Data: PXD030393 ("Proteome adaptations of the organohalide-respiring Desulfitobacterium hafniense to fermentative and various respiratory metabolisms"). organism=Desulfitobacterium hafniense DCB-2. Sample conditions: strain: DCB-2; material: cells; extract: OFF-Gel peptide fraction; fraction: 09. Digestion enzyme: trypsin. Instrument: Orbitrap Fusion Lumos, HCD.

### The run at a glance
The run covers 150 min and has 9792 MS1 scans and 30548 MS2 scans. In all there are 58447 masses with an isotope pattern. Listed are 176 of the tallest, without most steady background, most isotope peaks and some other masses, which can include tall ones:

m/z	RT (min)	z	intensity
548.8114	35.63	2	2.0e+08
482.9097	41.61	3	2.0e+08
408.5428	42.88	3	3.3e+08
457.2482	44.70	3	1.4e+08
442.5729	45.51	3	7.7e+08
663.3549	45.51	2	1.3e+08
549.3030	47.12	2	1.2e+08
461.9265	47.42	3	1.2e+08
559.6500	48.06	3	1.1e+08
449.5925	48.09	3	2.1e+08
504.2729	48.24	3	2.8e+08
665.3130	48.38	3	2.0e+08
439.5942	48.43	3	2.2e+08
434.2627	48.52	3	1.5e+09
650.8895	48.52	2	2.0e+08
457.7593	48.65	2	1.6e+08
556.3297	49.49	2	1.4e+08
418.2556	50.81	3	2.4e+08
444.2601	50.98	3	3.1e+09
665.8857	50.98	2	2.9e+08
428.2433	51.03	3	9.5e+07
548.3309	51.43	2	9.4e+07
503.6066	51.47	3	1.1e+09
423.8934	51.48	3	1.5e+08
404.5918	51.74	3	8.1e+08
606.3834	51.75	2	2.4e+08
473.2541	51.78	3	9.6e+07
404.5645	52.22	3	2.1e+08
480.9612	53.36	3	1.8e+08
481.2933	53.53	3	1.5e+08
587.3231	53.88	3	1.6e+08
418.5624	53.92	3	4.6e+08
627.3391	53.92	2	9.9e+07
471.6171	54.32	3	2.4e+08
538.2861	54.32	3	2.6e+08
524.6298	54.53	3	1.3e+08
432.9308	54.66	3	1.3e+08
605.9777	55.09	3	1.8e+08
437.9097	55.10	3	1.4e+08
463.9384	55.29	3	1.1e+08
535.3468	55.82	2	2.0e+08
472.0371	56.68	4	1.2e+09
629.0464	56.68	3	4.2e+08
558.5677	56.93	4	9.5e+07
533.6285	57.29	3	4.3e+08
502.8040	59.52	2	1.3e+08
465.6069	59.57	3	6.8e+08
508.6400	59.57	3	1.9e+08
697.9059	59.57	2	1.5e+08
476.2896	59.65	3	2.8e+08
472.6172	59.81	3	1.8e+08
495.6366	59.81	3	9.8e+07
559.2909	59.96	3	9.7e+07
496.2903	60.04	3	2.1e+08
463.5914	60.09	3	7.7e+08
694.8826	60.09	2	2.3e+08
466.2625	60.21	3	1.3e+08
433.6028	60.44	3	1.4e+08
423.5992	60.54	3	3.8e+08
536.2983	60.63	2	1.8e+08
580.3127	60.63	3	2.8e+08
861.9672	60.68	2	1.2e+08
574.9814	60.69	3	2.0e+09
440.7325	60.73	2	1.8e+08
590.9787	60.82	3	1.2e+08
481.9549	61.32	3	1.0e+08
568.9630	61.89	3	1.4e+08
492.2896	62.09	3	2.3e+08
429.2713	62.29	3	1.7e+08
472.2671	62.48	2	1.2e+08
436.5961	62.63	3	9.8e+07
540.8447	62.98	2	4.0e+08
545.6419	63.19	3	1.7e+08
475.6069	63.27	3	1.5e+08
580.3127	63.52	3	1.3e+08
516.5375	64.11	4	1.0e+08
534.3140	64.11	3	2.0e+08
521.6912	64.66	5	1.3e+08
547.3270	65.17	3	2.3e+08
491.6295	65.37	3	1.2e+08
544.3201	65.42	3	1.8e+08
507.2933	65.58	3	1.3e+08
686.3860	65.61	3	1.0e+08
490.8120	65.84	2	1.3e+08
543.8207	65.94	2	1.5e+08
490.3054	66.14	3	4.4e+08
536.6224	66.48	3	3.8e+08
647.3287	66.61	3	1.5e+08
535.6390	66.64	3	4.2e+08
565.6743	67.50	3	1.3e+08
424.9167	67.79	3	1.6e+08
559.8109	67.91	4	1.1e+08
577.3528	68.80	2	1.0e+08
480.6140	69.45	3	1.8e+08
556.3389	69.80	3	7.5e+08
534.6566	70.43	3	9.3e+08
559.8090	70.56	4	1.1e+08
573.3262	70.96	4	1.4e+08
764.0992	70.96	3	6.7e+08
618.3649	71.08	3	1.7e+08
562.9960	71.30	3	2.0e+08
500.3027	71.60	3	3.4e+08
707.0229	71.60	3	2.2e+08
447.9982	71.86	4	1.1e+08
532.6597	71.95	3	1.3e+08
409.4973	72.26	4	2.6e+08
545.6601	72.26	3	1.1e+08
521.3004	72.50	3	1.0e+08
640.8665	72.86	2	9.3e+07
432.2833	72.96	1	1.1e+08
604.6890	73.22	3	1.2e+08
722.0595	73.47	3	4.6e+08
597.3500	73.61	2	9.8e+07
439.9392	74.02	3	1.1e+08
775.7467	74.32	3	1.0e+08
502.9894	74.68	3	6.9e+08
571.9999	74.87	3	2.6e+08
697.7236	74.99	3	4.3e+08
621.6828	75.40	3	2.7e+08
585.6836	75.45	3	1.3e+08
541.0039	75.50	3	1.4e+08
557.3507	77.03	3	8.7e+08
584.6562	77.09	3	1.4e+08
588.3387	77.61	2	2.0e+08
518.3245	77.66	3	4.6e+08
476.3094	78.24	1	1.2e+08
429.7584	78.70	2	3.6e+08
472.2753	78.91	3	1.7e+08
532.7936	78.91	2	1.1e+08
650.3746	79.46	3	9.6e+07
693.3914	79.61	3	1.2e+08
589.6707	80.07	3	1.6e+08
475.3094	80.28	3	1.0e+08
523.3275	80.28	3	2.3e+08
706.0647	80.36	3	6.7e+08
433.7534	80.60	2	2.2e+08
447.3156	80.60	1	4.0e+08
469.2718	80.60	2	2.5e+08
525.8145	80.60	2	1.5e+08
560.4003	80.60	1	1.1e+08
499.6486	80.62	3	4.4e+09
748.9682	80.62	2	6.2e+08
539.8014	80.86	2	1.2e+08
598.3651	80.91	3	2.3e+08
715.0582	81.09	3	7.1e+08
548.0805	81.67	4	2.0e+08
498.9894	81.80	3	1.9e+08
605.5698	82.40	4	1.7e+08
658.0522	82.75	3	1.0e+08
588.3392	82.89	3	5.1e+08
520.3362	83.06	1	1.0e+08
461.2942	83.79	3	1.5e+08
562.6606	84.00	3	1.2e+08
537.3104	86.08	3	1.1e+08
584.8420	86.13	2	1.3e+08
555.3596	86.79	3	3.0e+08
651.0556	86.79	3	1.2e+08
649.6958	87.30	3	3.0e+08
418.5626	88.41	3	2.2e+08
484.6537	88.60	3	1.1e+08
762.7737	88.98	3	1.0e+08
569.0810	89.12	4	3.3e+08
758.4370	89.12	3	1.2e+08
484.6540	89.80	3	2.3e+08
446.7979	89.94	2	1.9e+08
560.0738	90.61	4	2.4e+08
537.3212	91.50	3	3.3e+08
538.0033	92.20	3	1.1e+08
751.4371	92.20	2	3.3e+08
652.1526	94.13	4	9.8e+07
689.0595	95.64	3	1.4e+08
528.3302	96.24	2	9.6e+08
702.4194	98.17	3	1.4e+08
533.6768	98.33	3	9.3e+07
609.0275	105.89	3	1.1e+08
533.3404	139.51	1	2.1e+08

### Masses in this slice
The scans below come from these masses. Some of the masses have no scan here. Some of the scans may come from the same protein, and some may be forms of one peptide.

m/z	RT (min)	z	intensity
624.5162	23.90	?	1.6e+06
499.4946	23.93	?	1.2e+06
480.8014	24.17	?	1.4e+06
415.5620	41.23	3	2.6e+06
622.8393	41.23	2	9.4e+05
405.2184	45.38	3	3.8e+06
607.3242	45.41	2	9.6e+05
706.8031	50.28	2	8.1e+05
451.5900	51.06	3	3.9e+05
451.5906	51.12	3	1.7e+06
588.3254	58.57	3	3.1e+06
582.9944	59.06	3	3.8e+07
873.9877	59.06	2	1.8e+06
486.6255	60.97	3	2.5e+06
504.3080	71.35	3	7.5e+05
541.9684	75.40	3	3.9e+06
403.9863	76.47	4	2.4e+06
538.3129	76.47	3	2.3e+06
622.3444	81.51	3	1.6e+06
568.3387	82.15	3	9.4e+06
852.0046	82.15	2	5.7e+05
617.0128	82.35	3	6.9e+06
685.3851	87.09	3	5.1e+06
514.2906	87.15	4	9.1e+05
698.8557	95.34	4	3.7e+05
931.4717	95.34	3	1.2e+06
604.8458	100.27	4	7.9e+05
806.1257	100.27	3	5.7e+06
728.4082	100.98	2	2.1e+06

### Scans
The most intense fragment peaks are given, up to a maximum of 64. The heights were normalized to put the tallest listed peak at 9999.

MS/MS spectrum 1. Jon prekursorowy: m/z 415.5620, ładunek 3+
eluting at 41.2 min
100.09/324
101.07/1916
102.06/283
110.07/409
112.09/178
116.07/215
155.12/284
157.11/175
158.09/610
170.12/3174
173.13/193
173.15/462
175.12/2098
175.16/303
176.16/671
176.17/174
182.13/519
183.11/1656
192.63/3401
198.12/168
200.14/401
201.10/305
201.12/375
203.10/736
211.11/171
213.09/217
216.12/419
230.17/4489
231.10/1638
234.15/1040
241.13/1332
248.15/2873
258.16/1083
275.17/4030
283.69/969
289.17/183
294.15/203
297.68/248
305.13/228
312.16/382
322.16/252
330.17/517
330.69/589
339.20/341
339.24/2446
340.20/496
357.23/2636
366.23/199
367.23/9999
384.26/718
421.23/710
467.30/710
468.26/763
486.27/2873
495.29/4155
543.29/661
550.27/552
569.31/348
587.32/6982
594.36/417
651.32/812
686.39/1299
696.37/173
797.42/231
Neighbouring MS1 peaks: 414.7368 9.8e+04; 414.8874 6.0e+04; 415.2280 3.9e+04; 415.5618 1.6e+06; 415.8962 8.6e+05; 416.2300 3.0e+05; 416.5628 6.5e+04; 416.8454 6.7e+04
Assigned peaks:
  175.12 y1 +R
  322.16 y2 +M(ox)
  421.23 y3 +V
  550.27 y4 +Q(deam)
  651.32 y5 +T
  367.23 b1 +(tmt)-H
  495.29 b2 +Q
  248.15 b2²⁺
  594.36 b3 +V
  297.68 b3²⁺
  157.11 y1-H2O
  158.09 y1-NH3
  258.16 y2-CH4SO
  305.13 y2-NH3
  357.23 y3-CH4SO
  486.27 y4-CH4SO
  587.32 y5-CH4SO
  686.39 y6-CH4SO
  289.17 b3-NH3²⁺
  339.20 b4-H2O²⁺
  339.24 a1
  467.30 a2
  312.16 internal VTQ(deam)-H2O
  330.17 internal VTQ(deam)
  101.07 Q immonium
  110.07 H immonium
  112.09 R-NH3 immonium
  230.17 whole tag
ID: (tmt)-HQVTQ(deam)VM(ox)R [99%]

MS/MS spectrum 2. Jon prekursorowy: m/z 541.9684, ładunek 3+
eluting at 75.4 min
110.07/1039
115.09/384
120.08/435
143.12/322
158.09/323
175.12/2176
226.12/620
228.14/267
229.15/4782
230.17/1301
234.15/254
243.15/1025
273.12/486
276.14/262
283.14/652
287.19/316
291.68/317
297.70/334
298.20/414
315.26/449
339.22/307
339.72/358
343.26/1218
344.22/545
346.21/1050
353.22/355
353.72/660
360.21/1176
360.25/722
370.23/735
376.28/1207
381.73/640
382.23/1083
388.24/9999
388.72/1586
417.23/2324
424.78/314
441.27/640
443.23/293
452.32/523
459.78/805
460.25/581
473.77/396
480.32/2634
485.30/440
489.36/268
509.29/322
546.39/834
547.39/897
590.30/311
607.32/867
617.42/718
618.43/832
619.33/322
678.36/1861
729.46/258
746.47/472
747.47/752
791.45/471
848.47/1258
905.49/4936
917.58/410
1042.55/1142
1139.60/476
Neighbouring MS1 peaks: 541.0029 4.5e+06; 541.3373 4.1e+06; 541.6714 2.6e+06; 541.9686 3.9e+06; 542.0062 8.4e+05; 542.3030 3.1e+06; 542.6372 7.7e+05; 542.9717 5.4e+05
Assigned peaks:
  175.12 y1 +R
  460.25 y4 +GLD
  607.32 y5 +F
  678.36 y6 +A
  791.45 y7 +I
  848.47 y8 +G
  905.49 y9 +G
  1042.55 y10 +H
  1139.60 y11 +P
  287.19 b1 +(tmt)-G
  388.24 b2 +T
  485.30 b3 +P
  360.21 b5²⁺ +PH
  388.72 b6²⁺ +G
  417.23 b7²⁺ +G
  473.77 b8²⁺ +I
  509.29 b9²⁺ +A
  158.09 y1-NH3
  273.12 y2-NH3
  443.23 y4-NH3
  590.30 y5-NH3
  370.23 b2-H2O
  360.25 a2
  228.14 internal GGI
  276.14 internal AFG
  110.07 H immonium
  120.08 F immonium
  230.17 whole tag
ID: (tmt)-GTPPHGGIAFGLDR [99%]

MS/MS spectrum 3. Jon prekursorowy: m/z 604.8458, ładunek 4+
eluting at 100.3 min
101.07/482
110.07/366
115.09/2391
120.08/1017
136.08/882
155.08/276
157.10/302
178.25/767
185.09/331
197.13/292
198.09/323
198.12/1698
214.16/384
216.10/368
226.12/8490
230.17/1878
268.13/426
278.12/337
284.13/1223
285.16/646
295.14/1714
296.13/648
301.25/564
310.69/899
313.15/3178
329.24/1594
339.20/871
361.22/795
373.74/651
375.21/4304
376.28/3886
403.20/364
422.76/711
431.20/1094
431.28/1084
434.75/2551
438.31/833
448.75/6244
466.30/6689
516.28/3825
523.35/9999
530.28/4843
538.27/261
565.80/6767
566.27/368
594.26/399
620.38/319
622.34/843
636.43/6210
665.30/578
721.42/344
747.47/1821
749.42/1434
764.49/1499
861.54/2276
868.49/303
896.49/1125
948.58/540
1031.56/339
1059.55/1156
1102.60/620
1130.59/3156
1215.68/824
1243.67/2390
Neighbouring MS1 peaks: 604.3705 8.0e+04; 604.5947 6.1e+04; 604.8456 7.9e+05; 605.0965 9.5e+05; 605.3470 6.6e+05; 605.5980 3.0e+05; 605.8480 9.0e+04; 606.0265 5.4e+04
Assigned peaks:
  376.28 y1 +K(tmt)
  523.35 y2 +F
  636.43 y3 +I
  764.49 y4 +Q
  861.54 y5 +P
  431.28 y5²⁺
  948.58 y6 +S
  329.24 b1 +(tmt)-V
  466.30 b2 +H
  620.38 b4 +PG
  310.69 b4²⁺
  749.42 b5 +E
  375.21 b5²⁺
  896.49 b6 +F
  448.75 b6²⁺
  1059.55 b7 +Y
  530.28 b7²⁺
  1130.59 b8 +A
  565.80 b8²⁺
  1243.67 b9 +L
  622.34 b9²⁺
  747.47 y4-NH3
  422.76 y5-NH3²⁺
  301.25 a1
  438.31 a2
  721.42 a5
  868.49 a6
  1031.56 a7
  1102.60 a8
  1215.68 a9
  155.08 internal PG
  157.10 internal SP-CO
  185.09 internal SP
  198.09 internal QS-H2O
  198.12 internal PQ-CO
  216.10 internal QS
  226.12 internal PQ
  284.13 internal PGE
  295.14 internal PQS-H2O
  313.15 internal PQS
  339.20 internal LPQ
  431.20 internal PGEF
  538.27 internal PQSPQ
  594.26 internal PGEFY
  665.30 internal PGEFYA
  101.07 Q immonium
  110.07 H immonium
  120.08 F immonium
  136.08 Y immonium
  230.17 whole tag
ID: (tmt)-VHPGEFYALPQSPQIFK(tmt) [99%]

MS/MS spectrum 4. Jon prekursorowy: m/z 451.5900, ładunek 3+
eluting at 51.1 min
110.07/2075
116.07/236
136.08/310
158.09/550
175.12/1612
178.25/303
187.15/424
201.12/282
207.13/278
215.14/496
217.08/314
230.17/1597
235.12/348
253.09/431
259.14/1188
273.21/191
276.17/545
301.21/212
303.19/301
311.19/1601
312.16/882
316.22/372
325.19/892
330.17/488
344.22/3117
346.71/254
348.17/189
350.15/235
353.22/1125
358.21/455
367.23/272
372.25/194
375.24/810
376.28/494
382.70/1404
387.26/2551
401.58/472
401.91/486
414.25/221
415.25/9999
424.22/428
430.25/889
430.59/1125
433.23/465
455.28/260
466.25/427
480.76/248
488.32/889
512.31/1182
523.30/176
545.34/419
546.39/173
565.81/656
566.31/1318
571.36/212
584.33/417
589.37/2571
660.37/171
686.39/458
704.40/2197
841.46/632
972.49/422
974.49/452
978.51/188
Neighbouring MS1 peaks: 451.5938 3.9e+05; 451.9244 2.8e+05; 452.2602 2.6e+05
Assigned peaks:
  175.12 y1 +R
  276.17 y2 +T
  375.24 y3 +V
  488.32 y4 +L
  589.37 y5 +T
  704.40 y6 +D
  841.46 y7 +H
  344.22 b1 +(tmt)-N
  415.25 b2 +A
  512.31 b3 +P
  325.19 b4²⁺ +H
  382.70 b5²⁺ +D
  433.23 b6²⁺ +T
  158.09 y1-NH3
  259.14 y2-NH3
  358.21 y3-NH3
  571.36 y5-H2O
  686.39 y6-H2O
  424.22 b6-H2O²⁺
  480.76 b7-H2O²⁺
  316.22 a1
  387.26 a2
  187.15 internal TL-CO
  201.12 internal VT
  207.13 internal PH-CO
  215.14 internal TL
  217.08 internal DT
  235.12 internal PH
  253.09 internal HD
  312.16 internal DTL-H2O
  330.17 internal DTL
  350.15 internal PHD
  110.07 H immonium
  230.17 whole tag
ID: (tmt)-NAPHDTLVTR [99%]

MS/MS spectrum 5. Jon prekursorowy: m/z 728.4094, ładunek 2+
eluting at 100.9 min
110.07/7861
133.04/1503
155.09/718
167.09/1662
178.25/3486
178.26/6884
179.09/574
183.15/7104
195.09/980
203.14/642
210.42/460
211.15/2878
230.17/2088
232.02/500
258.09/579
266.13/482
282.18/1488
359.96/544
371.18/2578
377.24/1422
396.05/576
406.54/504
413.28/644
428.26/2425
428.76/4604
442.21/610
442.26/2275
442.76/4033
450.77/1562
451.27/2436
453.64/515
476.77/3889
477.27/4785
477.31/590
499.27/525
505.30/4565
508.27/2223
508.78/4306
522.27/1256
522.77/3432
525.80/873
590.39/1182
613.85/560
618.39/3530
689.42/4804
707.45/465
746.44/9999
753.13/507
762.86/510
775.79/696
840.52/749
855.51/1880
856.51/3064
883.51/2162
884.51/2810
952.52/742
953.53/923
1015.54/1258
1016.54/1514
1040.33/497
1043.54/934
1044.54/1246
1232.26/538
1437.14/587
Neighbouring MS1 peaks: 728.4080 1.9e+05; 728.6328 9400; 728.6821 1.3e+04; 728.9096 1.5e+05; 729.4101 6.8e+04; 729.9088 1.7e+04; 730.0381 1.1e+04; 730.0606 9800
Assigned peaks: -
ID: not identified

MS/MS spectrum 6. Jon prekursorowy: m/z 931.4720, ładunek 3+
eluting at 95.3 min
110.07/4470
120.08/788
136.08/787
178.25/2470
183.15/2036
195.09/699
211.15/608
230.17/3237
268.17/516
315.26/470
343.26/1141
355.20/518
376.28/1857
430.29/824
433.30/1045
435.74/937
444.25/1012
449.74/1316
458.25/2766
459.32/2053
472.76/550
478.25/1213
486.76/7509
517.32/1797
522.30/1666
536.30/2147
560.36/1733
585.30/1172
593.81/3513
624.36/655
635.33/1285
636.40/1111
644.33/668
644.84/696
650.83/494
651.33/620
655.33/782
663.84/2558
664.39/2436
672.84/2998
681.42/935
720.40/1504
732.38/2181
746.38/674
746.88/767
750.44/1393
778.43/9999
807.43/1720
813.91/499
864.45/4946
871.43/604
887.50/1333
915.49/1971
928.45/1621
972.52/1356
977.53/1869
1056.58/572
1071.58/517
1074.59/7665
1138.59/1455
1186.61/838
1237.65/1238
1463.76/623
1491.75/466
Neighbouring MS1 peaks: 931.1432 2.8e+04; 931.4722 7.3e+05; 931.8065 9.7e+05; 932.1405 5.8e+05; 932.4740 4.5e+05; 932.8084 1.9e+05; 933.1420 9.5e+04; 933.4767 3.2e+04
Assigned peaks:
  376.28 y1 +K(tmt)
  624.36 y3 +TM(ox)
  871.43 y5 +SC(cam)
  928.45 y6 +G
  1138.59 y8 +PL
  651.33 y9²⁺ +Y
  343.26 b1 +(tmt)-L
  430.29 b2 +S
  517.32 b3 +S
  664.39 b4 +F
  778.43 b5 +N
  915.49 b6 +H
  458.25 b6²⁺
  972.52 b7 +G
  486.76 b7²⁺
  1071.58 b8 +V
  536.30 b8²⁺
  1186.61 b9 +D
  593.81 b9²⁺
  644.33 b10²⁺ +T
  672.84 b11²⁺ +G
  1491.75 b12 +F
  746.38 b12²⁺
  459.32 y2-CH4SO
  560.36 y3-CH4SO
  720.40 y4-CH4SO
  807.43 y5-CH4SO
  864.45 y6-CH4SO
  977.53 y7-CH4SO
  1074.59 y8-CH4SO
  1237.65 y9-CH4SO
  449.74 b6-NH3²⁺
  478.25 b7-NH3²⁺
  585.30 b9-NH3²⁺
  635.33 b10-H2O²⁺
  663.84 b11-H2O²⁺
  315.26 a1
  636.40 a4
  750.44 a5
  887.50 a6
  1463.76 a12
  183.15 internal PL-CO
  195.09 internal HG
  211.15 internal PL
  268.17 internal PLG
  355.20 internal PLGS
  110.07 H immonium
  120.08 F immonium
  136.08 Y immonium
  230.17 whole tag
  644.84 b10²⁺ M+1
  746.88 b12²⁺ M+1
ID: (tmt)-LSSFNHGVDTGFYPLGSC(cam)TM(ox)K(tmt) [99%]

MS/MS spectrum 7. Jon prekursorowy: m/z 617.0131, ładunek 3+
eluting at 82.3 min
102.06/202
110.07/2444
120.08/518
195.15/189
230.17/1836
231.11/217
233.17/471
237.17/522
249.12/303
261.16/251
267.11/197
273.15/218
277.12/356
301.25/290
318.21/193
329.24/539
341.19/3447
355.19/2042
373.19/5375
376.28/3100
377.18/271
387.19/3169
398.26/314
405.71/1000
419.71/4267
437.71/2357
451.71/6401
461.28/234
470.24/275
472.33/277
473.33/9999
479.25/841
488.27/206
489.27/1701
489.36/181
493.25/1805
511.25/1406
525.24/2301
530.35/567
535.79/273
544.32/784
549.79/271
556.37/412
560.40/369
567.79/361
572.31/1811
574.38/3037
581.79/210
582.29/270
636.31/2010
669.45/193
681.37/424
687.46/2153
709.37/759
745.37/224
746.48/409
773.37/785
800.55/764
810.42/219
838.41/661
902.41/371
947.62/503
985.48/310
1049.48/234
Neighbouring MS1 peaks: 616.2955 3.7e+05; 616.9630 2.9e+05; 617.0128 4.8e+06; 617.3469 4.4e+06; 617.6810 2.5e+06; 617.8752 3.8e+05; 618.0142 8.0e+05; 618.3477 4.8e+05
Assigned peaks:
  376.28 y1 +K(tmt)
  473.33 y2 +P
  237.17 y2²⁺
  574.38 y3 +T
  687.46 y4 +I
  800.55 y5 +I
  947.62 y6 +F
  329.24 b1 +(tmt)-V
  489.27 b2 +C(cam)
  636.31 b3 +M(ox)
  773.37 b4 +H
  387.19 b4²⁺
  902.41 b5 +E
  451.71 b5²⁺
  1049.48 b6 +F
  525.24 b6²⁺
  581.79 b7²⁺ +I
  556.37 y3-H2O
  669.45 y4-H2O
  572.31 b3-CH4SO
  709.37 b4-CH4SO
  838.41 b5-CH4SO
  985.48 b6-CH4SO
  301.25 a1
  461.28 a2
  745.37 a4
  233.17 internal FI-CO
  249.12 internal EF-CO
  261.16 internal FI
  267.11 internal HE
  277.12 internal EF
  102.06 E immonium
  110.07 H immonium
  120.08 F immonium
  230.17 whole tag
  582.29 b7²⁺ M+1
ID: (tmt)-VC(cam)M(ox)HEFIITPK(tmt) [99%]

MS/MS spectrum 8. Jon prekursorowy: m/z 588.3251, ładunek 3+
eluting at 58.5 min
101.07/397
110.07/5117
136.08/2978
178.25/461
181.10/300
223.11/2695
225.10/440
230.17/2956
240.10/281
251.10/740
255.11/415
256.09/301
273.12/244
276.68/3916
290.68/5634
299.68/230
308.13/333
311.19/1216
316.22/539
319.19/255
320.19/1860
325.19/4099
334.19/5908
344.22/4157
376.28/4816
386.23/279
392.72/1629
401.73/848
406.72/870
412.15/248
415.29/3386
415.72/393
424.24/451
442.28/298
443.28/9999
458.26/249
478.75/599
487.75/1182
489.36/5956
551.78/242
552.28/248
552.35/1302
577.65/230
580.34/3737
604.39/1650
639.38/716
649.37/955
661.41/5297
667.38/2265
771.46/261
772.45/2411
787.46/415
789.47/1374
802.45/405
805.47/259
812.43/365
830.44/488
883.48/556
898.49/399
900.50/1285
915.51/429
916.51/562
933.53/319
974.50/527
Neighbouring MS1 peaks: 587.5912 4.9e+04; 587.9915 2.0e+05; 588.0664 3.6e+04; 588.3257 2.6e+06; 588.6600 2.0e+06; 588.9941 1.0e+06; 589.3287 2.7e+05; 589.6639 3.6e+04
Assigned peaks: -
ID: not identified

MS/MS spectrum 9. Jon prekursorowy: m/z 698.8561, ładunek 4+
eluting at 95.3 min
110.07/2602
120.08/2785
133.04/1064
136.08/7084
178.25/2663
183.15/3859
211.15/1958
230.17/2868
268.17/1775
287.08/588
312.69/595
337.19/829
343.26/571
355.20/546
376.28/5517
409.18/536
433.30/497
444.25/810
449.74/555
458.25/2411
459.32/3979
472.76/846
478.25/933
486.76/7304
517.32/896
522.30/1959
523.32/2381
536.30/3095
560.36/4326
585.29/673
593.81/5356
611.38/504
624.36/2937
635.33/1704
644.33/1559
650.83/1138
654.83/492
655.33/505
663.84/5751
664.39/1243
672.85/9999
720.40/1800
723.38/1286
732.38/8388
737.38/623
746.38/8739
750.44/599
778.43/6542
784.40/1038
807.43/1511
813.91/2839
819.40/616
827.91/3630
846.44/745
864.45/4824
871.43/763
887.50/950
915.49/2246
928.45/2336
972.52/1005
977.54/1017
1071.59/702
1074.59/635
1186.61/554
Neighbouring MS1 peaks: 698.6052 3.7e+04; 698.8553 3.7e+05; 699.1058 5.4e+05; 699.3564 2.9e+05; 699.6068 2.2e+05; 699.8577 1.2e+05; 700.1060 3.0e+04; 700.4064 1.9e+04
Same neutral mass as scan 6, at another charge and at about the same time. The peaks in common include that scan's b9²⁺, b10²⁺, b11²⁺, b12²⁺, y1, y3, y5 and y6.
Assigned peaks:
  376.28 y1 +K(tmt)
  523.32 y2 +M(ox)
  624.36 y3 +T
  312.69 y3²⁺
  784.40 y4 +C(cam)
  871.43 y5 +S
  928.45 y6 +G
  343.26 b1 +(tmt)-L
  517.32 b3 +SS
  664.39 b4 +F
  778.43 b5 +N
  915.49 b6 +H
  458.25 b6²⁺
  972.52 b7 +G
  486.76 b7²⁺
  1071.59 b8 +V
  536.30 b8²⁺
  1186.61 b9 +D
  593.81 b9²⁺
  644.33 b10²⁺ +T
  672.85 b11²⁺ +G
  746.38 b12²⁺ +F
  827.91 b13²⁺ +Y
  459.32 y2-CH4SO
  560.36 y3-CH4SO
  720.40 y4-CH4SO
  807.43 y5-CH4SO
  864.45 y6-CH4SO
  977.54 y7-CH4SO
  1074.59 y8-CH4SO
  449.74 b6-NH3²⁺
  478.25 b7-NH3²⁺
  585.29 b9-NH3²⁺
  635.33 b10-H2O²⁺
  663.84 b11-H2O²⁺
  737.38 b12-H2O²⁺
  819.40 b13-NH3²⁺
  750.44 a5
  887.50 a6
  183.15 internal PL-CO
  211.15 internal PL
  268.17 internal PLG
  355.20 internal PLGS
  409.18 internal HGVD
  110.07 H immonium
  120.08 F immonium
  133.04 C(cam) immonium
  136.08 Y immonium
  230.17 whole tag
ID: (tmt)-LSSFNHGVDTGFYPLGSC(cam)TM(ox)K(tmt) [99%]

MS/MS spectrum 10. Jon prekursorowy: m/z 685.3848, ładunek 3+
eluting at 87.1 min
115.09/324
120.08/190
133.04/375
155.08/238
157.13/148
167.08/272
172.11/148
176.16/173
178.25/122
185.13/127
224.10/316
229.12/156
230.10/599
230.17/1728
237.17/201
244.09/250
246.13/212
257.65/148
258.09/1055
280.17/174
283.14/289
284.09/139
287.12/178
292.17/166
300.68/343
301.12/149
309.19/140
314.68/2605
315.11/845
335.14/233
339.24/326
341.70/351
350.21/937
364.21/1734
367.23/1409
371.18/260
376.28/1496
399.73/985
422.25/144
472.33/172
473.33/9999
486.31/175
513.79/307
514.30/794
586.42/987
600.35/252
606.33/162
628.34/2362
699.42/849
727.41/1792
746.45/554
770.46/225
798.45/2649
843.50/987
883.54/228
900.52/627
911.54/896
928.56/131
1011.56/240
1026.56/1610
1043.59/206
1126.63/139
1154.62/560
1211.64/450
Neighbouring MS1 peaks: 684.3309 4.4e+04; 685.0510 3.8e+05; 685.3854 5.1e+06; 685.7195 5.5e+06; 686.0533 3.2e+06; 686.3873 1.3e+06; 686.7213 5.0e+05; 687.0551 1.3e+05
Assigned peaks:
  376.28 y1 +K(tmt)
  473.33 y2 +P
  237.17 y2²⁺
  586.42 y3 +L
  746.45 y4 +C(cam)
  843.50 y5 +P
  422.25 y5²⁺
  900.52 y6 +G
  367.23 b1 +(tmt)-H
  514.30 b2 +F
  257.65 b2²⁺
  628.34 b3 +N
  314.68 b3²⁺
  727.41 b4 +V
  364.21 b4²⁺
  798.45 b5 +A
  399.73 b5²⁺
  911.54 b6 +L
  1026.56 b7 +D
  513.79 b7²⁺
  1154.62 b8 +Q
  1211.64 b9 +G
  606.33 b9²⁺
  1011.56 y7-NH3
  339.24 a1
  486.31 a2
  600.35 a3
  699.42 a4
  770.46 a5
  883.54 a6
  1126.63 a8
  155.08 internal GP
  157.13 internal AL-CO
  185.13 internal AL
  229.12 internal LD
  230.10 internal PC(cam)-CO
  244.09 internal DQ
  258.09 internal PC(cam)
  283.14 internal QGP
  301.12 internal DQG
  315.11 internal GPC(cam)
  371.18 internal PC(cam)L
  120.08 F immonium
  133.04 C(cam) immonium
  230.17 whole tag
ID: (tmt)-HFNVALDQGPC(cam)LPK(tmt) [99%]

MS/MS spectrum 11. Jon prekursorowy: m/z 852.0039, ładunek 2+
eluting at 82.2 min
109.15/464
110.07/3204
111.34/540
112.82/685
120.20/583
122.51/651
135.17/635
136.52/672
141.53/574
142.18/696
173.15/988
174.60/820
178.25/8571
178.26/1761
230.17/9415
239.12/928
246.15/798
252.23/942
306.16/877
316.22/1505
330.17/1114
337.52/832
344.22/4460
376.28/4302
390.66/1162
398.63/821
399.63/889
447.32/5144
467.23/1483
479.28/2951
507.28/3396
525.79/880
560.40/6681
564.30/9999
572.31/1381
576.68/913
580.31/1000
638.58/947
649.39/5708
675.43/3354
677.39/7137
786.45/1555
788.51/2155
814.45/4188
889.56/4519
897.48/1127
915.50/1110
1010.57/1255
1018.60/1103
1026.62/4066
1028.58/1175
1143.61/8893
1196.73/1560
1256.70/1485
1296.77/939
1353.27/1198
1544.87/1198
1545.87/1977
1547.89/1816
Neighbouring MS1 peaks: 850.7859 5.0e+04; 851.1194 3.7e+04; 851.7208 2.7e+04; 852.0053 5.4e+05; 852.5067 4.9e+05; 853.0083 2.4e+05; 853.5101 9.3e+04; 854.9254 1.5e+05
Assigned peaks:
  376.28 y1 +K(tmt)
  447.32 y2 +A
  560.40 y3 +I
  675.43 y4 +D
  788.51 y5 +L
  889.56 y6 +T
  1026.62 y7 +H
  1196.73 y9 +GI
  344.22 b1 +(tmt)-N
  507.28 b2 +Y
  564.30 b3 +G
  677.39 b4 +I
  814.45 b5 +H
  915.50 b6 +T
  1028.58 b7 +L
  1143.61 b8 +D
  572.31 b8²⁺
  1256.70 b9 +I
  897.48 b6-H2O
  1010.57 b7-H2O
  316.22 a1
  479.28 a2
  649.39 a4
  786.45 a5
  239.12 internal HT
  330.17 internal TLD
  467.23 internal HTLD
  110.07 H immonium
  230.17 whole tag
ID: (tmt)-NYGIHTLDIAK(tmt) [99%]

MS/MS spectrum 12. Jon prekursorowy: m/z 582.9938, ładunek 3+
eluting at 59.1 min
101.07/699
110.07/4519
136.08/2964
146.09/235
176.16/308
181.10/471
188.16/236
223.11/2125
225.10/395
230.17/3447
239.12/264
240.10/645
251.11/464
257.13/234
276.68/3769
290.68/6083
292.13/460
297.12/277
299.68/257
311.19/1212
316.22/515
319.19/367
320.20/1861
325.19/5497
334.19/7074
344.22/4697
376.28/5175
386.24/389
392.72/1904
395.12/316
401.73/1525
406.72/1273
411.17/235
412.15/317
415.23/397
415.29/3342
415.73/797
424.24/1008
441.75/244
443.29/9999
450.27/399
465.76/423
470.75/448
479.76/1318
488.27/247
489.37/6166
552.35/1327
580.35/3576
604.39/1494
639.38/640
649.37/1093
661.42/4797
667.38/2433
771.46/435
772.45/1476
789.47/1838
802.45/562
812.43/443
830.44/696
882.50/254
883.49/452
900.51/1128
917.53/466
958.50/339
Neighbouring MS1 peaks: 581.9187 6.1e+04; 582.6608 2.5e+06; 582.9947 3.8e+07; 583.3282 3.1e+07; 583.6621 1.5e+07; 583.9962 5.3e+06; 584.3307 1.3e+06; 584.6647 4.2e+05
Assigned peaks:
  376.28 y1 +K(tmt)
  489.37 y2 +L
  604.39 y3 +D
  661.42 y4 +G
  789.47 y5 +Q
  917.53 y6 +Q
  344.22 b1 +(tmt)-N
  443.29 b2 +V
  580.35 b3 +H
  290.68 b3²⁺
  667.38 b4 +S
  334.19 b4²⁺
  830.44 b5 +Y
  415.73 b5²⁺
  958.50 b6 +Q
  479.76 b6²⁺
  771.46 y5-H2O
  772.45 y5-NH3
  386.24 y5-H2O²⁺
  900.51 y6-NH3
  450.27 y6-H2O²⁺
  649.37 b4-H2O
  325.19 b4-H2O²⁺
  812.43 b5-H2O
  406.72 b5-H2O²⁺
  470.75 b6-H2O²⁺
  316.22 a1
  415.29 a2
  552.35 a3
  639.38 a4
  802.45 a5
  223.11 internal SY-CO
  225.10 internal HS
  251.11 internal SY
  257.13 internal QQ
  292.13 internal YQ
  101.07 Q immonium
  110.07 H immonium
  136.08 Y immonium
  230.17 whole tag
ID: (tmt)-NVHSYQQGDLK(tmt) [99%]

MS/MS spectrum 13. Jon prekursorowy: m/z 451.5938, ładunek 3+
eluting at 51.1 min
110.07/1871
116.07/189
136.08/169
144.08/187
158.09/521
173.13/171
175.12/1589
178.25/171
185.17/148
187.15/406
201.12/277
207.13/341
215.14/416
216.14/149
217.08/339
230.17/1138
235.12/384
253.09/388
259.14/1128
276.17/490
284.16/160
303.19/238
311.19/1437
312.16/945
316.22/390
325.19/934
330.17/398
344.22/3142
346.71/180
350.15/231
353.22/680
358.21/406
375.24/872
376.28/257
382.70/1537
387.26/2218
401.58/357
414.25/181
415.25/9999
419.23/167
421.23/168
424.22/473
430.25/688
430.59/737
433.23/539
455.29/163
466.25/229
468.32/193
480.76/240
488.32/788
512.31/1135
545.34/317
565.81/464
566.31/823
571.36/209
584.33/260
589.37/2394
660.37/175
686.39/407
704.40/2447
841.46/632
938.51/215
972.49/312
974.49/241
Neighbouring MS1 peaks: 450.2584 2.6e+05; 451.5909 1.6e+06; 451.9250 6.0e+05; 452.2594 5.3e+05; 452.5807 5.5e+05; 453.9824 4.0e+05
The same precursor as scan 4 and at about the same time. Recurring here: scan 4's b6²⁺, y1, y2, y3, y4, y5, y6 and y7.
Assigned peaks:
  175.12 y1 +R
  276.17 y2 +T
  375.24 y3 +V
  488.32 y4 +L
  589.37 y5 +T
  704.40 y6 +D
  841.46 y7 +H
  421.23 y7²⁺
  938.51 y8 +P
  344.22 b1 +(tmt)-N
  415.25 b2 +A
  512.31 b3 +P
  325.19 b4²⁺ +H
  382.70 b5²⁺ +D
  433.23 b6²⁺ +T
  158.09 y1-NH3
  259.14 y2-NH3
  358.21 y3-NH3
  571.36 y5-H2O
  686.39 y6-H2O
  424.22 b6-H2O²⁺
  480.76 b7-H2O²⁺
  316.22 a1
  387.26 a2
  173.13 internal VT-CO
  187.15 internal TL-CO
  201.12 internal VT
  207.13 internal PH-CO
  215.14 internal TL
  217.08 internal DT
  235.12 internal PH
  253.09 internal HD
  312.16 internal DTL-H2O
  330.17 internal DTL
  350.15 internal PHD
  110.07 H immonium
  230.17 whole tag
ID: (tmt)-NAPHDTLVTR [90%]

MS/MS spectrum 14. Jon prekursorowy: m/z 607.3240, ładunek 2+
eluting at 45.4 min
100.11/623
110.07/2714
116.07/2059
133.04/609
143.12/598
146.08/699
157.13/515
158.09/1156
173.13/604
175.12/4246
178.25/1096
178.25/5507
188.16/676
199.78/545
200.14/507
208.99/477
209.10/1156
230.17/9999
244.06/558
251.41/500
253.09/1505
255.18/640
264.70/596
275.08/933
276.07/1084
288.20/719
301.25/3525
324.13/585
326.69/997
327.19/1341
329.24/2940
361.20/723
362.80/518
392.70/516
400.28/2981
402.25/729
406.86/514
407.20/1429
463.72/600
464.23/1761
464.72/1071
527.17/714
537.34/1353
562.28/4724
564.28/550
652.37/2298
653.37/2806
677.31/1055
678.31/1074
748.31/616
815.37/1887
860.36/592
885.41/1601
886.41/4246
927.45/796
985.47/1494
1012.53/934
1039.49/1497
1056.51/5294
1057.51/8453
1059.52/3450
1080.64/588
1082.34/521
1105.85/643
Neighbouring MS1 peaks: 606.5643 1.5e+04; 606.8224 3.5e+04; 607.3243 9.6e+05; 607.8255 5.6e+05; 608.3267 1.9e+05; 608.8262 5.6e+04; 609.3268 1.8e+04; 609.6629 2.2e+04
Assigned peaks:
  175.12 y1 +R
  288.20 y2 +L
  402.25 y3 +N
  562.28 y4 +C(cam)
  677.31 y5 +D
  885.41 y7 +AH
  329.24 b1 +(tmt)-V
  400.28 b2 +A
  537.34 b3 +H
  652.37 b4 +D
  326.69 b4²⁺
  463.72 b6²⁺ +C(cam)N
  158.09 y1-NH3
  301.25 a1
  324.13 internal AHD
  527.17 internal HDC(cam)N
  110.07 H immonium
  133.04 C(cam) immonium
  230.17 whole tag
ID: (tmt)-VAHDC(cam)NLR [99%]

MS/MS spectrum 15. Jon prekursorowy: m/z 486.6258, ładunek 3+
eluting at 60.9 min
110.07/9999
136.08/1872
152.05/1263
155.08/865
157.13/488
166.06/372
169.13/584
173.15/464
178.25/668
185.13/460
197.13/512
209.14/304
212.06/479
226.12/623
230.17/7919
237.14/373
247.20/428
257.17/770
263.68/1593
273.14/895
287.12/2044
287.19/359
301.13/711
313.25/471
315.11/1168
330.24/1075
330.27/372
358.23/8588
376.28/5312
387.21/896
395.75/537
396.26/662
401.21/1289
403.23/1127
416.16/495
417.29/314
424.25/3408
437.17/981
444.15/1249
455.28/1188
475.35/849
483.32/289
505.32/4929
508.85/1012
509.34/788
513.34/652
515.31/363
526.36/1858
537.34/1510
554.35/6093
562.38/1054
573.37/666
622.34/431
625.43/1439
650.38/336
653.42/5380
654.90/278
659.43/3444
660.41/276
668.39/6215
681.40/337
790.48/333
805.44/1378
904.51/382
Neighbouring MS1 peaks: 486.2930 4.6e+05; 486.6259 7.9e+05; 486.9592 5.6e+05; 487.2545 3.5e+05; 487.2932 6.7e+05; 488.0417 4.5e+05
Assigned peaks:
  376.28 y1 +K(tmt)
  505.32 y2 +E
  668.39 y3 +Y
  805.44 y4 +H
  403.23 y4²⁺
  904.51 y5 +V
  358.23 b1 +(tmt)-Q
  455.28 b2 +P
  554.35 b3 +V
  653.42 b4 +V
  790.48 b5 +H
  395.75 b5²⁺
  650.38 y3-H2O
  330.24 a1
  526.36 a3
  625.43 a4
  169.13 internal PV-CO
  197.13 internal PV
  209.14 internal VH-CO
  237.14 internal VH
  273.14 internal HY-CO
  301.13 internal HY
  110.07 H immonium
  136.08 Y immonium
  230.17 whole tag
ID: (tmt)-QPVVHYEK(tmt) [99%]

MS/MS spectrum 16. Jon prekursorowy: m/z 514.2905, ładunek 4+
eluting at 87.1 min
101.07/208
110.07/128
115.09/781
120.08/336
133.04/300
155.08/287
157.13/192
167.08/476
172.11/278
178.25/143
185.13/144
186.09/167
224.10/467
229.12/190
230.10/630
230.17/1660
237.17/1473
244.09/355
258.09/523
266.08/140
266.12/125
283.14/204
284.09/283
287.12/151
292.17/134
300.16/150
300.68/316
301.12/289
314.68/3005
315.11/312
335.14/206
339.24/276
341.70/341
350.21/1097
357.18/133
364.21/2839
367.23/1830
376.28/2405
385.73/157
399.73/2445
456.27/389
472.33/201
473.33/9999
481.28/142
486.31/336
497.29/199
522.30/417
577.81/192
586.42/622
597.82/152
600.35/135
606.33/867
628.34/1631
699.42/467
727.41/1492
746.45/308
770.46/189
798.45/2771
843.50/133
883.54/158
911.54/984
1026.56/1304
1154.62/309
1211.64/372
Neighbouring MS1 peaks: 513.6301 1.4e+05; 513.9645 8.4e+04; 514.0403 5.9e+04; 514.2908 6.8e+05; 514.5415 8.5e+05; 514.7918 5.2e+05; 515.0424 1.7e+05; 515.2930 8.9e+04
Same neutral mass as scan 10, in a different charge state and at about the same time. The peaks in common include that scan's b9, b9²⁺, y1, y2, y2²⁺, y3, y4 and y5.
Assigned peaks:
  376.28 y1 +K(tmt)
  473.33 y2 +P
  237.17 y2²⁺
  586.42 y3 +L
  746.45 y4 +C(cam)
  843.50 y5 +P
  367.23 b1 +(tmt)-H
  628.34 b3 +FN
  314.68 b3²⁺
  727.41 b4 +V
  364.21 b4²⁺
  798.45 b5 +A
  399.73 b5²⁺
  911.54 b6 +L
  456.27 b6²⁺
  1026.56 b7 +D
  1154.62 b8 +Q
  577.81 b8²⁺
  1211.64 b9 +G
  606.33 b9²⁺
  597.82 b9-NH3²⁺
  339.24 a1
  486.31 a2
  600.35 a3
  699.42 a4
  770.46 a5
  883.54 a6
  155.08 internal GP
  157.13 internal AL-CO
  185.13 internal AL
  186.09 internal QG
  229.12 internal LD
  230.10 internal PC(cam)-CO
  244.09 internal DQ
  258.09 internal PC(cam)
  283.14 internal QGP
  300.16 internal ALD
  301.12 internal DQG
  315.11 internal GPC(cam)
  357.18 internal LDQ
  101.07 Q immonium
  110.07 H immonium
  120.08 F immonium
  133.04 C(cam) immonium
  230.17 whole tag
ID: (tmt)-HFNVALDQGPC(cam)LPK(tmt) [99%]

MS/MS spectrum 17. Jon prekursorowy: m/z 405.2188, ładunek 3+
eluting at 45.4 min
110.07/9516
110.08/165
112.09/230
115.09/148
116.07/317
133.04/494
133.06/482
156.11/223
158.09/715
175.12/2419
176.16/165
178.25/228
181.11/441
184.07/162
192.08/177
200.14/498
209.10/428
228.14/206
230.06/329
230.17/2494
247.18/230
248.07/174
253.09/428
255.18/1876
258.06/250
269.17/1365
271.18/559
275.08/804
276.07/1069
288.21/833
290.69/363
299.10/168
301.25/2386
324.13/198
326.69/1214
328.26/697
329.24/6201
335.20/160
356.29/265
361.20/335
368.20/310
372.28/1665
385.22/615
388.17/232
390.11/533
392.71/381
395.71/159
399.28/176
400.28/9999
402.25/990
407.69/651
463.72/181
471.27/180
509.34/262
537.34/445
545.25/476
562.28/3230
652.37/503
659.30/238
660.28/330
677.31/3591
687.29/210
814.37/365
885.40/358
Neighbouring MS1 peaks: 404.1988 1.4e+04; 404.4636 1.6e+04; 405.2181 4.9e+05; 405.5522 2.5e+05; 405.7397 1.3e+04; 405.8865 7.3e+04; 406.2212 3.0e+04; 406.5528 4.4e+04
The same neutral mass as scan 14, at another charge and at about the same time. The peaks in common include that scan's b4²⁺, b6²⁺, y1, y2, y3, y4, y5 and y7.
Assigned peaks:
  175.12 y1 +R
  288.21 y2 +L
  402.25 y3 +N
  562.28 y4 +C(cam)
  677.31 y5 +D
  814.37 y6 +H
  407.69 y6²⁺
  885.40 y7 +A
  329.24 b1 +(tmt)-V
  400.28 b2 +A
  537.34 b3 +H
  269.17 b3²⁺
  652.37 b4 +D
  326.69 b4²⁺
  463.72 b6²⁺ +C(cam)N
  158.09 y1-NH3
  271.18 y2-NH3
  385.22 y3-NH3
  545.25 y4-NH3
  659.30 y5-H2O
  660.28 y5-NH3
  301.25 a1
  372.28 a2
  509.34 a3
  181.11 internal AH-CO
  200.14 internal NL-CO
  209.10 internal AH
  228.14 internal NL
  248.07 internal DC(cam)-CO
  253.09 internal HD
  275.08 internal C(cam)N
  276.07 internal DC(cam)
  324.13 internal AHD
  388.17 internal C(cam)NL
  390.11 internal DC(cam)N
  110.07 H immonium
  112.09 R-NH3 immonium
  133.04 C(cam) immonium
  230.17 whole tag
ID: (tmt)-VAHDC(cam)NLR [99%]

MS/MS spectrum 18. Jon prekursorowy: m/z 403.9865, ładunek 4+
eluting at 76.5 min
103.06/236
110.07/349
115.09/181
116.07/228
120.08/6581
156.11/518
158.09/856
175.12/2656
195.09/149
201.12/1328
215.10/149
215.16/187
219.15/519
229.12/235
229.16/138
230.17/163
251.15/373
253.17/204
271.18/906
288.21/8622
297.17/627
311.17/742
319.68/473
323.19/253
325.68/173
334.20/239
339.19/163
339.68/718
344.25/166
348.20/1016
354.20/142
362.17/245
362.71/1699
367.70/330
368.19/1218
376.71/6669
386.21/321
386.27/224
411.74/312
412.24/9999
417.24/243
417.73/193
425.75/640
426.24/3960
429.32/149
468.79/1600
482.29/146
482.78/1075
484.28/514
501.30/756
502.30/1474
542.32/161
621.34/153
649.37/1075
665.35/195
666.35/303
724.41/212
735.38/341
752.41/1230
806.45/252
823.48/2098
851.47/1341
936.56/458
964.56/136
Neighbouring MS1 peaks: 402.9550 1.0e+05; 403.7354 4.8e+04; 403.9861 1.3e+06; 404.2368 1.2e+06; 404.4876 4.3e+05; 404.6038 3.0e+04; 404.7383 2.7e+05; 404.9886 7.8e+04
Assigned peaks:
  175.12 y1 +R
  288.21 y2 +L
  502.30 y4 +VD
  649.37 y5 +F
  386.27 b1 +(tmt)-R
  501.30 b2 +D
  251.15 b2²⁺
  319.68 b3²⁺ +H
  348.20 b4²⁺ +G
  752.41 b5 +G
  376.71 b5²⁺
  851.47 b6 +V
  426.24 b6²⁺
  964.56 b7 +I
  482.78 b7²⁺
  158.09 y1-NH3
  271.18 y2-NH3
  386.21 y3-NH3
  484.28 b2-NH3
  621.34 b3-NH3
  311.17 b3-NH3²⁺
  339.19 b4-H2O²⁺
  339.68 b4-NH3²⁺
  735.38 b5-NH3
  367.70 b5-H2O²⁺
  368.19 b5-NH3²⁺
  417.24 b6-H2O²⁺
  417.73 b6-NH3²⁺
  724.41 a5
  823.48 a6
  936.56 a7
  195.09 internal HG
  201.12 internal DL-CO
  215.10 internal VD
  229.12 internal DL
  362.17 internal FVD
  110.07 H immonium
  120.08 F immonium
  230.17 whole tag
ID: (tmt)-RDHGGVIFVDLR [99%]

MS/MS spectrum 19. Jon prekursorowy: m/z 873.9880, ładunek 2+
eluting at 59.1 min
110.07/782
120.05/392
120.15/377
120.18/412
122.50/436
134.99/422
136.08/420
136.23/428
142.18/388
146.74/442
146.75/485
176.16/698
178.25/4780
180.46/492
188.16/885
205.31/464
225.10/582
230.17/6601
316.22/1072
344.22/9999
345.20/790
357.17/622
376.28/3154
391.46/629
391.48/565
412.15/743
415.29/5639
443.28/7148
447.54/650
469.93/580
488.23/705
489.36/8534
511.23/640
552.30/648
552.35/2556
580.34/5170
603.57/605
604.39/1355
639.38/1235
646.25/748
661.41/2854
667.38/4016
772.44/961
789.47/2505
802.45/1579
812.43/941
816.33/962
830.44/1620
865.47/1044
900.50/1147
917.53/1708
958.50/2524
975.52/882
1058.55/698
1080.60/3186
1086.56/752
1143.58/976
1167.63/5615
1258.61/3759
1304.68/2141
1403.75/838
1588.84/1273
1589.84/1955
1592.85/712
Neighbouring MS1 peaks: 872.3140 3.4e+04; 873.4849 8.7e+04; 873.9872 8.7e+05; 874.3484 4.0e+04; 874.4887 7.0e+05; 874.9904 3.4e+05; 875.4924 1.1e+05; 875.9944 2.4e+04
The same neutral mass as scan 12, at another charge and at about the same time. Recurring here: scan 12's b5, b6, y1, y2, y3, y4, y5 and y6.
Assigned peaks:
  376.28 y1 +K(tmt)
  489.36 y2 +L
  604.39 y3 +D
  661.41 y4 +G
  789.47 y5 +Q
  917.53 y6 +Q
  1080.60 y7 +Y
  1167.63 y8 +S
  1304.68 y9 +H
  1403.75 y10 +V
  344.22 b1 +(tmt)-N
  443.28 b2 +V
  580.34 b3 +H
  667.38 b4 +S
  830.44 b5 +Y
  958.50 b6 +Q
  1086.56 b7 +Q
  1143.58 b8 +G
  1258.61 b9 +D
  772.44 y5-NH3
  900.50 y6-NH3
  812.43 b5-H2O
  316.22 a1
  415.29 a2
  552.35 a3
  639.38 a4
  802.45 a5
  865.47 parent-NH3²⁺
  225.10 internal HS
  110.07 H immonium
  136.08 Y immonium
  230.17 whole tag
ID: (tmt)-NVHSYQQGDLK(tmt) [99%]

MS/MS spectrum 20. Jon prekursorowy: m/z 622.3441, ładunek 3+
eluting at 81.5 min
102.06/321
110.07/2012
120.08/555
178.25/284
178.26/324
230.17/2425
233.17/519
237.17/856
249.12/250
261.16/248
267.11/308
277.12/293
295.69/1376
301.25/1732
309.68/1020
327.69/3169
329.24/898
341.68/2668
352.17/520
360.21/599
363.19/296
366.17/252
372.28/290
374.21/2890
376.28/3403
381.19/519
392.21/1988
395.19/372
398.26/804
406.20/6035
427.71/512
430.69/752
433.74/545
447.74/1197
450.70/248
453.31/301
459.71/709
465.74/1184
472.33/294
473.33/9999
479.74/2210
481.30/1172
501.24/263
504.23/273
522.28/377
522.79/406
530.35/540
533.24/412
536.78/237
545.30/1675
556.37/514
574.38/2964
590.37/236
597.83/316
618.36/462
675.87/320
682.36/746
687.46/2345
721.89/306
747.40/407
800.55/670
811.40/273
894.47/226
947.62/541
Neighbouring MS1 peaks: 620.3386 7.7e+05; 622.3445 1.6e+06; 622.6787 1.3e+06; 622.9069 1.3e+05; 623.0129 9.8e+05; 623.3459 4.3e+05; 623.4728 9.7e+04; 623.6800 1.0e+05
Compared with scan 7, this peptide measures about 15.99 Da heavier. Shared peaks include scan 7's b1, y1, y2, y2²⁺, y3, y4, y5 and y6. Moved by the same mass, divided by the ion's charge: that scan's b4²⁺ to 395.19, b5²⁺ to 459.71, b6²⁺ to 533.24.
Assigned peaks:
  376.28 y1 +K(tmt)
  473.33 y2 +P
  237.17 y2²⁺
  574.38 y3 +T
  687.46 y4 +I
  800.55 y5 +I
  947.62 y6 +F
  329.24 b1 +(tmt)-V
  395.19 b4²⁺ +C(cam)M(diox)H
  459.71 b5²⁺ +E
  533.24 b6²⁺ +F
  556.37 y3-H2O
  450.70 b5-H2O²⁺
  301.25 a1
  102.06 E immonium
  110.07 H immonium
  120.08 F immonium
  230.17 whole tag
ID: (tmt)-VC(cam)M(diox)HEFIITPK(tmt) [90%]

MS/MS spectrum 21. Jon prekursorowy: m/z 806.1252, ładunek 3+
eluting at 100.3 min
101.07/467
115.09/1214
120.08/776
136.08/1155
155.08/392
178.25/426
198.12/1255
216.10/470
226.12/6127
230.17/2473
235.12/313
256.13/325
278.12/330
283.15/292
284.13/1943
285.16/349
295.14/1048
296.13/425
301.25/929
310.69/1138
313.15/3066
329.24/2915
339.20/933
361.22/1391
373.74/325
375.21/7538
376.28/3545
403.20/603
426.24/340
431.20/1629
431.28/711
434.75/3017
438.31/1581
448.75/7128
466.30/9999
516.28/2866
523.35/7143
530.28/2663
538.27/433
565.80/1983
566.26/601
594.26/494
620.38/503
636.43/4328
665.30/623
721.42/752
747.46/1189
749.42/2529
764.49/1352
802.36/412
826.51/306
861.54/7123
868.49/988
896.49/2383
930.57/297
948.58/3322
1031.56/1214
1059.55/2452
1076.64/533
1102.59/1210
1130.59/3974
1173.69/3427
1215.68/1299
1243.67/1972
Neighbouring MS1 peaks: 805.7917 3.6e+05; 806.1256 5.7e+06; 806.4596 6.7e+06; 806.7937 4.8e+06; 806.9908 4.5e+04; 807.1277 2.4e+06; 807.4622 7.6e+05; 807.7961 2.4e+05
The same neutral mass as scan 3, at another charge and at about the same time. Shared peaks include that scan's b9, y1, y2, y3, y4, y5, y5²⁺ and y6.
Assigned peaks:
  376.28 y1 +K(tmt)
  523.35 y2 +F
  636.43 y3 +I
  764.49 y4 +Q
  861.54 y5 +P
  431.28 y5²⁺
  948.58 y6 +S
  1076.64 y7 +Q
  1173.69 y8 +P
  329.24 b1 +(tmt)-V
  466.30 b2 +H
  620.38 b4 +PG
  310.69 b4²⁺
  749.42 b5 +E
  375.21 b5²⁺
  896.49 b6 +F
  448.75 b6²⁺
  1059.55 b7 +Y
  530.28 b7²⁺
  1130.59 b8 +A
  565.80 b8²⁺
  1243.67 b9 +L
  747.46 y4-NH3
  930.57 y6-H2O
  301.25 a1
  438.31 a2
  721.42 a5
  868.49 a6
  1031.56 a7
  1102.59 a8
  1215.68 a9
  155.08 internal PG
  198.12 internal PQ-CO
  216.10 internal QS
  226.12 internal PQ
  235.12 internal HP
  284.13 internal PGE
  295.14 internal PQS-H2O
  313.15 internal PQS
  339.20 internal LPQ
  426.24 internal LPQS
  431.20 internal PGEF
  538.27 internal PQSPQ
  594.26 internal PGEFY
  665.30 internal PGEFYA
  101.07 Q immonium
  120.08 F immonium
  136.08 Y immonium
  230.17 whole tag
ID: (tmt)-VHPGEFYALPQSPQIFK(tmt) [99%]

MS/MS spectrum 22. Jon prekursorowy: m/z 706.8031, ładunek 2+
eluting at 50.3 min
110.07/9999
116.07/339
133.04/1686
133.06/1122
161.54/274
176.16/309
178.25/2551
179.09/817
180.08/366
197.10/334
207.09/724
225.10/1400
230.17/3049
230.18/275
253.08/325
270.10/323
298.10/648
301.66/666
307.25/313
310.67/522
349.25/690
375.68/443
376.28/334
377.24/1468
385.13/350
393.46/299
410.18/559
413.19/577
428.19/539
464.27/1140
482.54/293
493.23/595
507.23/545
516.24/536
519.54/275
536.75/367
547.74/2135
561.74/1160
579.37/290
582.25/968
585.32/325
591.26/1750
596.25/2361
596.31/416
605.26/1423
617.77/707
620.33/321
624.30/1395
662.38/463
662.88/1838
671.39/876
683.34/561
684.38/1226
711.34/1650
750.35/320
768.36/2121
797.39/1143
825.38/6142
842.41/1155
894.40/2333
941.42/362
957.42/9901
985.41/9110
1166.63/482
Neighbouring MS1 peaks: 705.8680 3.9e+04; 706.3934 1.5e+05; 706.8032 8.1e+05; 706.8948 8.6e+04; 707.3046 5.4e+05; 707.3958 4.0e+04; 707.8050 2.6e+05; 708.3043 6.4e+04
Assigned peaks:
  133.06 y1 +N
  428.19 y4 +HSA
  377.24 b1 +(tmt)-F
  464.27 b2 +S
  624.30 b3 +C(cam)
  711.34 b4 +S
  768.36 b5 +G
  825.38 b6 +G
  985.41 b7 +C(cam)
  561.74 b8²⁺ +H
  605.26 b9²⁺ +S
  410.18 y4-H2O
  750.35 b5-H2O
  596.25 b9-H2O²⁺
  349.25 a1
  596.31 a3
  683.34 a4
  797.39 a6
  957.42 a7
  197.10 internal HS-CO
  207.09 internal HS-H2O
  225.10 internal HS
  270.10 internal C(cam)H-CO
  298.10 internal C(cam)H
  385.13 internal C(cam)HS
  110.07 H immonium
  133.04 C(cam) immonium
  230.17 whole tag
ID: (tmt)-FSC(cam)SGGC(cam)HSAN [99%]

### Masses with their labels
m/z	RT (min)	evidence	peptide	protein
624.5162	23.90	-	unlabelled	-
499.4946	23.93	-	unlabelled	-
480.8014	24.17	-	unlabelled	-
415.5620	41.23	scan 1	(tmt)-HQVTQ(deam)VM(ox)R	aspS
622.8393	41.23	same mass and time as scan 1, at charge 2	(tmt)-HQVTQ(deam)VM(ox)R	aspS
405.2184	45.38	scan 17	(tmt)-VAHDC(cam)NLR	Radical SAM domain protein (B8G0H7)
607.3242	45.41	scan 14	(tmt)-VAHDC(cam)NLR	Radical SAM domain protein (B8G0H7)
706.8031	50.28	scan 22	(tmt)-FSC(cam)SGGC(cam)HSAN	Radical SAM domain protein (B8G0H7)
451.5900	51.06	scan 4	(tmt)-NAPHDTLVTR	gcvPB
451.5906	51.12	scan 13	(tmt)-NAPHDTLVTR	gcvPB
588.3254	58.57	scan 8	unlabelled	-
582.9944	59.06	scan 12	(tmt)-NVHSYQQGDLK(tmt)	Radical SAM domain protein (B8G0H7)
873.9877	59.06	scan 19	(tmt)-NVHSYQQGDLK(tmt)	Radical SAM domain protein (B8G0H7)
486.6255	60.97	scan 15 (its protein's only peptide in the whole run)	(tmt)-QPVVHYEK(tmt)	Ectoine/hydroxyectoine ABC transporter, ATP-binding protein (B8FW27) (rests on one peptide)
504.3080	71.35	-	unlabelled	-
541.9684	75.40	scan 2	(tmt)-GTPPHGGIAFGLDR	aspS
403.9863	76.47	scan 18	(tmt)-RDHGGVIFVDLR	aspS
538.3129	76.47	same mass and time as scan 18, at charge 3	(tmt)-RDHGGVIFVDLR	aspS
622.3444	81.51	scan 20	(tmt)-VC(cam)M(diox)HEFIITPK(tmt)	gcvPB
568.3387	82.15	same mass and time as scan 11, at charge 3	(tmt)-NYGIHTLDIAK(tmt)	gcvPB
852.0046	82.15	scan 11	(tmt)-NYGIHTLDIAK(tmt)	gcvPB
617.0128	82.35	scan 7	(tmt)-VC(cam)M(ox)HEFIITPK(tmt)	gcvPB
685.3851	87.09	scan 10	(tmt)-HFNVALDQGPC(cam)LPK(tmt)	Radical SAM domain protein (B8G0H7)
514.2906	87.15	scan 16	(tmt)-HFNVALDQGPC(cam)LPK(tmt)	Radical SAM domain protein (B8G0H7)
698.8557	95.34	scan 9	(tmt)-LSSFNHGVDTGFYPLGSC(cam)TM(ox)K(tmt)	gcvPB
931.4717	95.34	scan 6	(tmt)-LSSFNHGVDTGFYPLGSC(cam)TM(ox)K(tmt)	gcvPB
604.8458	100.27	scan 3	(tmt)-VHPGEFYALPQSPQIFK(tmt)	aspS
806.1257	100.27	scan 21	(tmt)-VHPGEFYALPQSPQIFK(tmt)	aspS
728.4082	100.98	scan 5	unlabelled	-

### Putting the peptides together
- Scans 1, 2, 3, 18 and 21: 4 peptides of Aspartate--tRNA(Asp/Asn) ligase (aspS, B8FQR6). These scans cover residues 32-43, 147-154, 187-203 and 525-538 of its 592 residues.
- Scans 4, 6, 7, 9, 11, 13 and 20: 4 peptides of Probable glycine dehydrogenase (decarboxylating) subunit 2 (gcvPB, B8FT30). These scans cover residues 62-82, 378-388, 392-402 and 460-469 of its 487 residues.
- Scans 10, 12, 14, 16, 17, 19 and 22: 4 peptides of Radical SAM domain protein (Dhaf_4919, B8G0H7). These scans cover residues 11-21, 117-124, 350-363 and 433-443 of its 476 residues.